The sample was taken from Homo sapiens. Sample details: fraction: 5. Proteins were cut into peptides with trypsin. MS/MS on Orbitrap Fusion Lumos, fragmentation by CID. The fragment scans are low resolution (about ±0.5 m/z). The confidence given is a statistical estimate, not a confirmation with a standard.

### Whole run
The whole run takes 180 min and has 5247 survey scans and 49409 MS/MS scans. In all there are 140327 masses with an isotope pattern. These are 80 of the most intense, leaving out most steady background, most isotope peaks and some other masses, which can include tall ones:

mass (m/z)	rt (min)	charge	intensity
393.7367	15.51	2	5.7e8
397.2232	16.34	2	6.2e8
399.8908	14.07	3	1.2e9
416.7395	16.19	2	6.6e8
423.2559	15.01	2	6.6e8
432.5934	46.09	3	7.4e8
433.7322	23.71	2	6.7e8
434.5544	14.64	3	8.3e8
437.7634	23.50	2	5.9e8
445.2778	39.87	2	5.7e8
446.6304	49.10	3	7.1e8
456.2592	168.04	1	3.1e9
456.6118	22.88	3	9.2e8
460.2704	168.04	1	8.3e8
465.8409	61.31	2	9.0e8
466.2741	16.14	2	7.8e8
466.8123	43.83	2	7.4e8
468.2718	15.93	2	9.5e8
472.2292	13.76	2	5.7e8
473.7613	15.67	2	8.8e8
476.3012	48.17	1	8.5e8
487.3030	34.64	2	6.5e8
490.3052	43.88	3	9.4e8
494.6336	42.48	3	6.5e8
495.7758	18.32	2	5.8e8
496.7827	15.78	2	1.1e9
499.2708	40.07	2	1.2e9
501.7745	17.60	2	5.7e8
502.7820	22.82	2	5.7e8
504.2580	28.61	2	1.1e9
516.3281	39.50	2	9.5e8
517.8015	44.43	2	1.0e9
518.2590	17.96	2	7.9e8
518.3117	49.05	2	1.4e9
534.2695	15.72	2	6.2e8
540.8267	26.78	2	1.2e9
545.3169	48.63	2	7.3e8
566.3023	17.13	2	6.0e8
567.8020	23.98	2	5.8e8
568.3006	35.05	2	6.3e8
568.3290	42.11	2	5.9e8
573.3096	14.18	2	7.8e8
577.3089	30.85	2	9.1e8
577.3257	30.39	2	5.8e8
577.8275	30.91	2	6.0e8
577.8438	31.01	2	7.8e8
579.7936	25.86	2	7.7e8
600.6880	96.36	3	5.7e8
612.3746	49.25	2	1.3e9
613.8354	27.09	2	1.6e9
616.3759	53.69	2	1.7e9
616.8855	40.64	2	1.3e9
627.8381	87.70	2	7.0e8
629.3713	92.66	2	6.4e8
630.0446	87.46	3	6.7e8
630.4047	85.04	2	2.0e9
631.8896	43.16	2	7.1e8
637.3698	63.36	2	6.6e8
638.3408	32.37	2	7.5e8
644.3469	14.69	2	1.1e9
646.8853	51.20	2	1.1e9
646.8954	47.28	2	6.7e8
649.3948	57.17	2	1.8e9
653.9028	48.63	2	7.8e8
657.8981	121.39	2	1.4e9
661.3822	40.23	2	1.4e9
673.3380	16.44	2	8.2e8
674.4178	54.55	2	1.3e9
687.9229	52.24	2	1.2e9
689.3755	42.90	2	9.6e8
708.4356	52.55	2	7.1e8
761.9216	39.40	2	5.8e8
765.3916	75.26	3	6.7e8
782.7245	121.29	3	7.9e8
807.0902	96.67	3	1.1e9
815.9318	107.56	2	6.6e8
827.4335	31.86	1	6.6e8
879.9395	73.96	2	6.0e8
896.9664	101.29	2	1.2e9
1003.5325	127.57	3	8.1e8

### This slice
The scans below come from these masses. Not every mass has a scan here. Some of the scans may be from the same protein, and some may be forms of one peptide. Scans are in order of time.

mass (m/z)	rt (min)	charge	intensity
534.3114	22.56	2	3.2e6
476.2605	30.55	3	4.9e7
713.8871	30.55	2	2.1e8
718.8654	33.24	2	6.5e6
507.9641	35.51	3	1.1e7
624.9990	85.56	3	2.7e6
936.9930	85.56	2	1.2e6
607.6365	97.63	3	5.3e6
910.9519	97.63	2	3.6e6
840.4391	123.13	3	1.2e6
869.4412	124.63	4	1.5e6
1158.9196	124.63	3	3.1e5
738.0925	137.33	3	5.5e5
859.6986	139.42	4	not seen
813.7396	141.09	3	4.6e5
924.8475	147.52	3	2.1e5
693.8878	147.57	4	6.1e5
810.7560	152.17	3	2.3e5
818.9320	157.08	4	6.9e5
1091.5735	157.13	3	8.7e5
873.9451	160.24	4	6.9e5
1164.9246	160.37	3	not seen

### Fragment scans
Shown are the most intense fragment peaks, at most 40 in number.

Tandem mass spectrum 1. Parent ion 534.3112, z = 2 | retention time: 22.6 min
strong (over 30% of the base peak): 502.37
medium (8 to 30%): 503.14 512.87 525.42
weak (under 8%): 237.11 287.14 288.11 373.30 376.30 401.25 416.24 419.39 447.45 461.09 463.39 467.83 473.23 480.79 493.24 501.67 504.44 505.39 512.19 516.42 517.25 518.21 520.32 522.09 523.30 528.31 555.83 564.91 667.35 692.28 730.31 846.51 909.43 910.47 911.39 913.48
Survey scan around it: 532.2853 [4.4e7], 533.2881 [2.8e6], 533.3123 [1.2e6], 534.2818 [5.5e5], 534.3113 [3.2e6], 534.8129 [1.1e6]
Interpreted peaks: y_3+ (401.25); y_4+ (516.42); prec-H2O++ (525.42)
Matches: {"(tmt)-AHNDLLR": "75%", "none of these": "25%"}
Source protein: Dynein regulatory complex subunit 4 (GAS8, O95995), if the peptide is right

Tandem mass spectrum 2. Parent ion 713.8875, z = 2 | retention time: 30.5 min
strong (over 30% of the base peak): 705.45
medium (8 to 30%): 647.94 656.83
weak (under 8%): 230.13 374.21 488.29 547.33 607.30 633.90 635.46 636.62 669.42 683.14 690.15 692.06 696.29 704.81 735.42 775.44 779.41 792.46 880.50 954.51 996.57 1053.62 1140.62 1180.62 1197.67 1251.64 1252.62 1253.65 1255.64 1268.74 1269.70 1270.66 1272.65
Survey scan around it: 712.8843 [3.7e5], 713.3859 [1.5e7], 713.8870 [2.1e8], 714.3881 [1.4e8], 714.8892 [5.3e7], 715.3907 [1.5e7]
Interpreted peaks: b_2+ (374.21); b_4+ (488.29); y_3+ (547.33); b_5+ (635.46); b_5+ isotope (636.62); b_10++ (647.94); b_7+ (779.41); y_6+ (792.46); b_8+ (880.50); y_9+ (1053.62); y_10+ (1140.62)
Matches: {"(tmt)-GSGGFGSTGK(tmt)N": "99%"}
Source protein: Deoxyuridine 5'-triphosphate nucleotidohydrolase, mitochondrial (DUT, P33316)

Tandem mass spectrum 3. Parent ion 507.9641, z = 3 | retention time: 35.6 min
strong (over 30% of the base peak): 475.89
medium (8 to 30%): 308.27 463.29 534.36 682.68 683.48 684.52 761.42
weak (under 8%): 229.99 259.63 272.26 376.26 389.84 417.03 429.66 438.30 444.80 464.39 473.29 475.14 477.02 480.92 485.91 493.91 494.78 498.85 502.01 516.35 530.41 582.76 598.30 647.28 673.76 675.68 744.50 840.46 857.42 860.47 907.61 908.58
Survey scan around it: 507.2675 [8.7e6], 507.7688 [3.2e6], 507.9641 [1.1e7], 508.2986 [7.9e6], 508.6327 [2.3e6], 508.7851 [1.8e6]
Interpreted peaks: b_3++ (308.27); y_1+ (376.26); b_4++ (389.84); b_5++ (438.30); y_2+ (463.29); y_2+ isotope (464.39); b_6++ (494.78); b_7++ (530.41); y_3+ (534.36); b_3-NH3+ (598.30); y_5+ (744.50); b_4-NH3+ (761.42); b_5-H2O+ (857.42); y_6+ (907.61); y_6+ isotope (908.58)
Matches: {"(tmt)-NRDYPLASK(tmt)": "99%"}
Source protein: Inosine-5'-monophosphate dehydrogenase 2 (IMPDH2, P12268) (or a close relative)

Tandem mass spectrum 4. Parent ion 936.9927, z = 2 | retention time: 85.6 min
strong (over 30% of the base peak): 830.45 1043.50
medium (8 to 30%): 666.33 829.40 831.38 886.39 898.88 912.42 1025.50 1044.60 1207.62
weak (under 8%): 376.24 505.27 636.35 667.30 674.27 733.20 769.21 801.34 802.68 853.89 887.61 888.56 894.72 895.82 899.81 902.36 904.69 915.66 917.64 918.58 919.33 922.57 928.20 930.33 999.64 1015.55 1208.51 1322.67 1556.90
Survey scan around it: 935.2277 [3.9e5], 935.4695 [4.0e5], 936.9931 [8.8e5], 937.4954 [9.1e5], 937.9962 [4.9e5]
Interpreted peaks: y_1+ (376.24); y_2+ (505.27); y_3+ (636.35); b_4+ (666.33); b_4+ isotope (667.30); a_5+ (801.34); b_5+ (829.40); y_5+ (830.45); y_5+ isotope (831.38); a_6+ (902.36); b_6-H2O+ (912.42); prec-H2O++ (928.20); b_6+ (930.33); a_7+ (1015.55); b_7-H2O+ (1025.50); b_7+ (1043.50); y_7+ (1044.60); y_8+ (1207.62); y_8+ isotope (1208.51); y_9+ (1322.67)
Matches: {"(tmt)-SAYDYTIPPMEK(tmt)": "99%"}
Source protein: Deoxyuridine 5'-triphosphate nucleotidohydrolase, mitochondrial (DUT, P33316)

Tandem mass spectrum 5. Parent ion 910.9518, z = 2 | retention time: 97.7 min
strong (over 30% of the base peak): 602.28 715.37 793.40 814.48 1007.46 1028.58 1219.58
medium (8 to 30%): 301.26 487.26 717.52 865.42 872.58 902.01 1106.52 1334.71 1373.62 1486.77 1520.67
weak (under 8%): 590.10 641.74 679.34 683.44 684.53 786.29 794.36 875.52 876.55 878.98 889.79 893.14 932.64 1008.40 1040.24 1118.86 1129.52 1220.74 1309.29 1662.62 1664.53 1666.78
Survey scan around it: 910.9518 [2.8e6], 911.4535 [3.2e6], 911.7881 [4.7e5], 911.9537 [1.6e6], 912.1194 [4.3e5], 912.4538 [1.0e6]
Interpreted peaks: b_1+ (301.26); b_2+ (487.26); b_3+ (602.28); y_5+ (679.34); b_4+ (715.37); y_6+ (793.40); y_6+ isotope (794.36); b_5+ (814.48); prec-H2O++ (902.01); y_8+ (1007.46); y_8+ isotope (1008.40); b_7+ (1028.58); y_9+ (1106.52); y_10+ (1219.58); y_10+ isotope (1220.74); y_11+ (1334.71); b_10+ (1373.62); b_11+ (1486.77); y_12+ (1520.67)
Matches: {"(tmt)-AWDIVVDNC(cam)AIC(cam)R": "99%"}
Source protein: E3 ubiquitin-protein ligase RBX1 (RBX1, P62877)

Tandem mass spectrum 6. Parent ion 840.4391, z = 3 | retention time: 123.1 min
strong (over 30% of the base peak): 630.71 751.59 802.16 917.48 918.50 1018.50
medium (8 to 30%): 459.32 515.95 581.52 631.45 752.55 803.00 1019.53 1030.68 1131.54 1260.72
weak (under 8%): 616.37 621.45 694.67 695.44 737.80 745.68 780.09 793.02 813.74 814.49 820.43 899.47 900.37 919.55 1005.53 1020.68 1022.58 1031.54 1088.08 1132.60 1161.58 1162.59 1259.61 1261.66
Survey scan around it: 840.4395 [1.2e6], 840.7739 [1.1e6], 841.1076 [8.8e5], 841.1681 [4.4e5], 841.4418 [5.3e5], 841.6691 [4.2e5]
Interpreted peaks: y_4+ (459.32); b_8++ (515.95); b_9++ (581.52); b_4+ (616.37); y_11-H2O++ (621.45); b_10++ or y_11++ (630.71); b_12++ (751.59); y_14++ or b_13++ (802.16); y_7+ (820.43); y_8+ or b_7+ (917.48); y_9+ (1018.50); y_9+ isotope (1019.53); b_8+ (1030.68); b_8+ isotope (1031.54); b_18++ (1088.08); y_10+ (1131.54); y_10+ isotope (1132.60); b_9+ (1161.58); b_9+ isotope (1162.59); y_11+ (1259.61); b_10+ (1260.72); b_10+ isotope (1261.66)
Matches: {"(tmt)-SSIVEDGLMVQITPETMNGLR": "99%"}
Source protein: Zinc finger FYVE domain-containing protein 16 (ZFYVE16, Q7Z3T8)

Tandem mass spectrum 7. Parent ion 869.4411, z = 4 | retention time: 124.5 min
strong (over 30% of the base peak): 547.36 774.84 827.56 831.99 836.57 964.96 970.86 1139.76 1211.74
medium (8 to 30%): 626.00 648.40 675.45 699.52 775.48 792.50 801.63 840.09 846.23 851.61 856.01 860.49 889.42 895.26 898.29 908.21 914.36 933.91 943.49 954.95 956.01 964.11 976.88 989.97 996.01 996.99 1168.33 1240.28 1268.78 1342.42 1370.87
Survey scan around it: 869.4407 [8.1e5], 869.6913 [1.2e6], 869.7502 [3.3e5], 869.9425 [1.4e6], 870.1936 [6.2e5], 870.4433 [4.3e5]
Interpreted peaks: y_3+ (547.36); y_4+ (648.40); y_6-NH3+ (775.48); y_6+ or y_14++ (792.50); y_17++ (964.11); y_26+++ (996.01); b_17++ (1139.76); b_18++ (1168.33); b_19++ (1211.74); b_20++ (1240.28); b_21++ (1268.78); b_22++ (1342.42); b_23++ (1370.87)
Matches: {"(tmt)-IFYPEIEEVQALDDTERGSGGFGSTGK(tmt)N": "90%"}
Source protein: Deoxyuridine 5'-triphosphate nucleotidohydrolase, mitochondrial (DUT, P33316)

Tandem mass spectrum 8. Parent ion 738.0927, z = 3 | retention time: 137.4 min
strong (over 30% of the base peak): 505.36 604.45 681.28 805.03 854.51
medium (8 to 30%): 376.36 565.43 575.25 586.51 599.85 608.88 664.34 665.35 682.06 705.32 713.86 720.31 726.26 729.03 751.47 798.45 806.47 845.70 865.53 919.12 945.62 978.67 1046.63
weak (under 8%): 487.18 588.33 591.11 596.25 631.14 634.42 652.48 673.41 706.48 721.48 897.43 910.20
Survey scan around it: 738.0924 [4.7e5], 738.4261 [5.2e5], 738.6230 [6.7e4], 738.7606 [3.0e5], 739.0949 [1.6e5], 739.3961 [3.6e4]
Interpreted peaks: y_1+ (376.36); y_2+ (505.36); b_9-H2O++ (565.43); y_3-H2O+ (586.51); b_4+ (588.33); y_3+ (604.45); b_10-H2O++ (608.88); y_9++ (634.42); y_4+ (751.47); b_6+ (798.45); b_13++ (805.03); b_14-H2O++ (845.70); b_14++ (854.51); y_5+ (865.53); b_15-H2O++ (910.20); b_15++ (919.12); b_7+ (945.62); y_6+ (978.67); b_8+ (1046.63)
Matches: {"(tmt)-SLSAPIFTTSLNFVEK(tmt)": "99%"}
Source protein: E3 ubiquitin-protein ligase TTC3 (TTC3, P53804)

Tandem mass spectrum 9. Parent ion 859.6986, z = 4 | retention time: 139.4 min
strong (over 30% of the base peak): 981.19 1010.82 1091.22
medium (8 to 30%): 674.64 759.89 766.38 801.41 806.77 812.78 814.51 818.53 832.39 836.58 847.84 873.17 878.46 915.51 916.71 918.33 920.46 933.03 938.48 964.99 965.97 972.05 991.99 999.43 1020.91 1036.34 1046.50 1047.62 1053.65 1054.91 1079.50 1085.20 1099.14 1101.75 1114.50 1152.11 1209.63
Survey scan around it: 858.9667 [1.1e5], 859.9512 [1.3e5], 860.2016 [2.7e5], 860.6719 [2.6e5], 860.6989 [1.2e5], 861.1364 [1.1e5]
Interpreted peaks: b_5+ (832.39); y_15++ (873.17); y_9+ (1046.50); y_9+ isotope (1047.62); y_18++ (1091.22)
Matches: {"(tmt)-MTPLC(cam)PRPALC(cam)YHFLTSLLRSAMQNAR selected as M+2": "50%", "none of these": "50%"}
Source protein: Deoxyuridine 5'-triphosphate nucleotidohydrolase, mitochondrial (DUT, P33316), if the peptide is right

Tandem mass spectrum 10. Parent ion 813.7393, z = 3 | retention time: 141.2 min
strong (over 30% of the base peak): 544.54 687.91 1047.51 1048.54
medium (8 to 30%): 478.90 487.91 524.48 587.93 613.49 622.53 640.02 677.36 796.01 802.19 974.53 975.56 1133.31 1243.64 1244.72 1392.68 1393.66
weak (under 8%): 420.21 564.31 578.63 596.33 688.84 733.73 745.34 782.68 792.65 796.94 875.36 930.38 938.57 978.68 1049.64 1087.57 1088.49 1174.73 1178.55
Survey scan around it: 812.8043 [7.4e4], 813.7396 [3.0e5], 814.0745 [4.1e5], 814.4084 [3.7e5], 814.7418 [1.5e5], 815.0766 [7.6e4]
Interpreted peaks: b_8++ (487.91); y_8++ (524.48); b_9++ (544.54); y_4+ (564.31); b_10++ (587.93); b_11-H2O++ (622.53); y_5+ (677.36); b_12-H2O++ (687.91); b_13++ (745.34); b_7+ (875.36); b_16++ (938.57); b_8+ (974.53); b_8+ isotope (975.56); y_8+ (1047.51); y_8+ isotope (1048.54); b_9+ (1087.57); b_19++ (1133.31); b_10+ (1174.73); y_9+ (1178.55); b_11-H2O+ (1243.64); b_11-H2O+ isotope (1244.72); b_12+ (1392.68); b_12+ isotope (1393.66)
Matches: {"(tmt)-DGVADSTVISSMPC(cam)LLM(ox)ELR": "90%"}
Source protein: Protein ARK2N (ARK2N, Q96B23)

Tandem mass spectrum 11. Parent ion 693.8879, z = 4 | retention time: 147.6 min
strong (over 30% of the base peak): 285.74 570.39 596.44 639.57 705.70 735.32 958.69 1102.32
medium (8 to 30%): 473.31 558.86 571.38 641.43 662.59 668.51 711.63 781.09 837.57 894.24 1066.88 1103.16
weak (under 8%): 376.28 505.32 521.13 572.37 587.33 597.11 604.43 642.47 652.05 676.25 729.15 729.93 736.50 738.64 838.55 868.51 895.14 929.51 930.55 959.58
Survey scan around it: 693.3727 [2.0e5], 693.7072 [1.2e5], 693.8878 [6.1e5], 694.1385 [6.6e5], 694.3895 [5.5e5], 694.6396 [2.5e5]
Interpreted peaks: y_3++ (285.74); y_1+ (376.28); y_2+ (473.31); y_3+ (570.39); y_3+ isotope (571.38); y_4+ (641.43); y_4+ isotope (642.47); b_8++ (652.05); b_10++ (781.09); b_11++ (837.57); b_12++ (894.24); b_13++ (958.69); b_15++ (1066.88); b_16++ (1102.32)
Matches: {"(tmt)-MEEAVGK(tmt)VEELIESEAPPK(tmt)": "99%"}
Source protein: Protein ARK2N (ARK2N, Q96B23)

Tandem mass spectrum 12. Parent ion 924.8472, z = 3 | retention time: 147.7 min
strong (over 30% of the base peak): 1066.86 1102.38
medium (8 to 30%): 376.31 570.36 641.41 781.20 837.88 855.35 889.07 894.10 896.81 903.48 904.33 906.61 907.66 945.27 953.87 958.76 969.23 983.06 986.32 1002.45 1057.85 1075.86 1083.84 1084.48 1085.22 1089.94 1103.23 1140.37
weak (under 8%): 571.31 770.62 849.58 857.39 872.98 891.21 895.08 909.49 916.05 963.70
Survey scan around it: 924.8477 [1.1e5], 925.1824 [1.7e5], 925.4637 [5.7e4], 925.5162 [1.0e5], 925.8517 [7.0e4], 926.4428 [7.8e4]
Same neutral mass as scan 11, at another charge and at about the same time. Shared peaks include scan 11's b_11++, b_12++, b_13++, b_15++, b_16++, y_1+, y_3+ and y_4+.
Interpreted peaks: y_1+ (376.31); y_3+ (570.36); y_3+ isotope (571.31); y_4+ (641.41); y_5+ (770.62); b_10++ (781.20); b_11++ (837.88); y_6+ (857.39); b_12++ (894.10); b_13++ (958.76); y_7+ (986.32); b_14++ (1002.45); b_15++ (1066.86); b_16++ (1102.38)
Matches: {"(tmt)-MEEAVGK(tmt)VEELIESEAPPK(tmt)": "99%"}
Source protein: Protein ARK2N (ARK2N, Q96B23)

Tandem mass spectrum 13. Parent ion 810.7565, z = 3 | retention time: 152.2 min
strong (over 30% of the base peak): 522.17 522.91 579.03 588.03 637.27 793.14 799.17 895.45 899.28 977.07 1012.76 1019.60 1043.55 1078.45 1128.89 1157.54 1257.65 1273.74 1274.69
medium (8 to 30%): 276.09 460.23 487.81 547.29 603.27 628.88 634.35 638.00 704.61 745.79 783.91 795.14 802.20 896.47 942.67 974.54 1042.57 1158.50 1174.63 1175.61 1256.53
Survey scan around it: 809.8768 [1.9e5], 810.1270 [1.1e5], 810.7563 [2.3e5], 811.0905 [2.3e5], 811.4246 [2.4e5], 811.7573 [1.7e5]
Interpreted peaks: y_2+ (276.09); y_4+ (460.23); b_6++ (487.81); y_9++ (522.17); y_5+ (547.29); b_8++ (588.03); y_6+ (634.35); b_9++ (637.27); y_14++ (793.14); y_8+ (895.45); y_8+ isotope (896.47); b_13++ (899.28); b_14++ (942.67); b_6+ (974.54); b_15-H2O++ (977.07); b_16-H2O++ (1012.76); y_9+ (1042.57); b_7-H2O+ (1043.55); b_17++ (1078.45); b_18++ (1128.89); y_10+ (1157.54); y_10+ isotope (1158.50); b_8+ (1174.63); y_11+ (1256.53); b_9+ (1273.74); b_9+ isotope (1274.69)
Matches: {"(tmt)-IFNQLESIVDFNM(ox)SSALTR": "99%"}
Source protein: Zinc finger FYVE domain-containing protein 16 (ZFYVE16, Q7Z3T8)

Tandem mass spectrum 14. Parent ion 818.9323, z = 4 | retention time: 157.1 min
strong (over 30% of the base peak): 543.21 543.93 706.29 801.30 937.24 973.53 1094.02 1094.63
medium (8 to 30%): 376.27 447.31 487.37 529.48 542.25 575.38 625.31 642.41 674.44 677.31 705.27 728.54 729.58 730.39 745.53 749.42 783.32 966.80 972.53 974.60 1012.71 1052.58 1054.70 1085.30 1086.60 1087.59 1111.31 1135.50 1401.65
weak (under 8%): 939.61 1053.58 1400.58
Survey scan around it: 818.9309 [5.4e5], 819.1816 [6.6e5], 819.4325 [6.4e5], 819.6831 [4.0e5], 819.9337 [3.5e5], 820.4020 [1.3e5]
Interpreted peaks: y_1+ (376.27); y_2+ (447.31); b_7++ (487.37); b_8++ (543.93); y_3+ (575.38); b_4+ (642.41); y_4+ (674.44); y_5-NH3+ (728.54); b_5+ (729.58); y_5+ (745.53); b_11++ (749.42); y_16++ (937.24); b_15-H2O++ (939.61); b_7+ (973.53); b_7+ isotope (974.60); y_17++ (1012.71); y_8+ (1052.58); y_8+ isotope (1053.58); b_17++ (1054.70); y_18-H2O++ (1085.30); b_8+ (1086.60); b_8+ isotope (1087.59); y_18++ (1094.02); b_18++ (1111.31); b_10+ (1400.58); b_10+ isotope (1401.65)
Matches: {"(tmt)-EGILSDEIYC(triox)PPETAVLLGSYAVQAK(tmt)": "90%"}
Source protein: Ezrin (EZR, P15311)

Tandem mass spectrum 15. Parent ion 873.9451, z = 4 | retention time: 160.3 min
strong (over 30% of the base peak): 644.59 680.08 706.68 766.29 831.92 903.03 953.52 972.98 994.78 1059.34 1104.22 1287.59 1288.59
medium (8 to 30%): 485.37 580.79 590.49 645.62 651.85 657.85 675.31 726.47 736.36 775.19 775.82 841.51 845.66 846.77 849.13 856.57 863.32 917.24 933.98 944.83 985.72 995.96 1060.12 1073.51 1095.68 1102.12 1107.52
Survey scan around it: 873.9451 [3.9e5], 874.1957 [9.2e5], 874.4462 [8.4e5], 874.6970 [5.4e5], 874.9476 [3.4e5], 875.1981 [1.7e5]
Interpreted peaks: b_3+ (485.37); y_11++ (644.59); y_12++ (680.08); b_6+ (726.47); y_7+ (841.51); y_15++ (845.66); b_18++ (953.52); y_18++ (972.98); a_9+ (985.72); b_19-H2O++ (994.78); b_20-H2O++ (1059.34); y_20++ (1073.51); y_11+ (1287.59); y_11+ isotope (1288.59)
Matches: {"(tmt)-ALALGASTVM(ox)MGSLLAATTEAPGEYFFSDGIR": "75%", "(tmt)-ALALGASTVMM(ox)GSLLAATTEAPGEYFFSDGIR": "15%"}
Localization is not certain.
Source protein: Inosine-5'-monophosphate dehydrogenase 2 (IMPDH2, P12268)

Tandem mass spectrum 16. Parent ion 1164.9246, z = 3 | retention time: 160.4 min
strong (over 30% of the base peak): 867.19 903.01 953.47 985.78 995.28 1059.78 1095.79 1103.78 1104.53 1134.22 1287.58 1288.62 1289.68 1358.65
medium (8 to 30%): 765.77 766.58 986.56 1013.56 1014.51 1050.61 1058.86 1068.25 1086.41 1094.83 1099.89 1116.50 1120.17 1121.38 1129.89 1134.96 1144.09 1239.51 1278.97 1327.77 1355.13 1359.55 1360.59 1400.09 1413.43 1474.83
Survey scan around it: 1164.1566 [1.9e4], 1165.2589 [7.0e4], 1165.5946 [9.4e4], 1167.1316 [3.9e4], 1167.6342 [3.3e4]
Interpreted peaks: b_16++ (867.19); b_18++ (953.47); b_9+ (1013.56); b_20++ (1068.25); b_21-H2O++ (1094.83); b_21++ (1103.78); y_9-NH3+ (1116.50); y_11+ (1287.58); y_11+ isotope (1288.62); y_12+ (1358.65); y_12+ isotope (1359.55); b_26++ (1400.09)
Matches: {"(tmt)-ALALGASTVMM(ox)GSLLAATTEAPGEYFFSDGIR": "30%", "(tmt)-ALALGASTVM(ox)MGSLLAATTEAPGEYFFSDGIR": "30%", "none of these": "40%"}
Localization is not certain.
Source protein: Inosine-5'-monophosphate dehydrogenase 2 (IMPDH2, P12268), if the peptide is right

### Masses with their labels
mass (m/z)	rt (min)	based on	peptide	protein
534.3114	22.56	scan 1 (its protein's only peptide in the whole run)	(tmt)-AHNDLLR (uncertain)	GAS8, if the peptide is right (rests on one peptide)
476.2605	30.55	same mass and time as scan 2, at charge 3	(tmt)-GSGGFGSTGK(tmt)N	DUT
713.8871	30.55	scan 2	(tmt)-GSGGFGSTGK(tmt)N	DUT
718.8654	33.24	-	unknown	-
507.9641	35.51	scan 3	(tmt)-NRDYPLASK(tmt)	IMPDH2 (or a close relative)
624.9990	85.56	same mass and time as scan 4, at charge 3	(tmt)-SAYDYTIPPMEK(tmt)	DUT
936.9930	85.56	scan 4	(tmt)-SAYDYTIPPMEK(tmt)	DUT
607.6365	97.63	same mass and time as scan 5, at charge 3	(tmt)-AWDIVVDNC(cam)AIC(cam)R	RBX1
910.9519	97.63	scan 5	(tmt)-AWDIVVDNC(cam)AIC(cam)R	RBX1
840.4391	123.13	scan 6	(tmt)-SSIVEDGLMVQITPETMNGLR	ZFYVE16
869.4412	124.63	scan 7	(tmt)-IFYPEIEEVQALDDTERGSGGFGSTGK(tmt)N	DUT
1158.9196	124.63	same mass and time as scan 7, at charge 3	(tmt)-IFYPEIEEVQALDDTERGSGGFGSTGK(tmt)N	DUT
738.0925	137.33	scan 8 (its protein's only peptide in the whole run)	(tmt)-SLSAPIFTTSLNFVEK(tmt)	TTC3 (rests on one peptide)
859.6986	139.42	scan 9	(tmt)-MTPLC(cam)PRPALC(cam)YHFLTSLLRSAMQNAR selected as M+2 (uncertain)	DUT, if the peptide is right
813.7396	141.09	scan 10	(tmt)-DGVADSTVISSMPC(cam)LLM(ox)ELR	ARK2N
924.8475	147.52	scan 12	(tmt)-MEEAVGK(tmt)VEELIESEAPPK(tmt)	ARK2N
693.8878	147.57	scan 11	(tmt)-MEEAVGK(tmt)VEELIESEAPPK(tmt)	ARK2N
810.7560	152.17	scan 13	(tmt)-IFNQLESIVDFNM(ox)SSALTR	ZFYVE16
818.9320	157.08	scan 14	(tmt)-EGILSDEIYC(triox)PPETAVLLGSYAVQAK(tmt)	EZR
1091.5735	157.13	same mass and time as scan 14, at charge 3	(tmt)-EGILSDEIYC(triox)PPETAVLLGSYAVQAK(tmt)	EZR
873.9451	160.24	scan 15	(tmt)-ALALGASTVM(ox)MGSLLAATTEAPGEYFFSDGIR (site uncertain)	IMPDH2
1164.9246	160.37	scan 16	(tmt)-ALALGASTVMM(ox)GSLLAATTEAPGEYFFSDGIR (only a guess)	IMPDH2, if the peptide is right

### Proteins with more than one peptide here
- Scans 2, 4 and 7: 3 peptides of Deoxyuridine 5'-triphosphate nucleotidohydrolase, mitochondrial (DUT, P33316). These scans cover residues 140-151 and 225-252 of its 252 residues. Scan 9 may belong here too.
- Scans 3 and 15: 2 peptides of Inosine-5'-monophosphate dehydrogenase 2 (IMPDH2, P12268). These scans cover residues 230-238 and 376-407 of its 514 residues. 1 of the peptides could also come from a close relative. Scan 16 may belong here too.
- Scans 6 and 13: 2 peptides of Zinc finger FYVE domain-containing protein 16 (ZFYVE16, Q7Z3T8). These scans cover residues 232-250 and 1337-1357 of its 1539 residues.
- Scans 10, 11 and 12: 2 peptides of Protein ARK2N (ARK2N, Q96B23). These scans cover residues 3-21 and 44-63 of its 404 residues.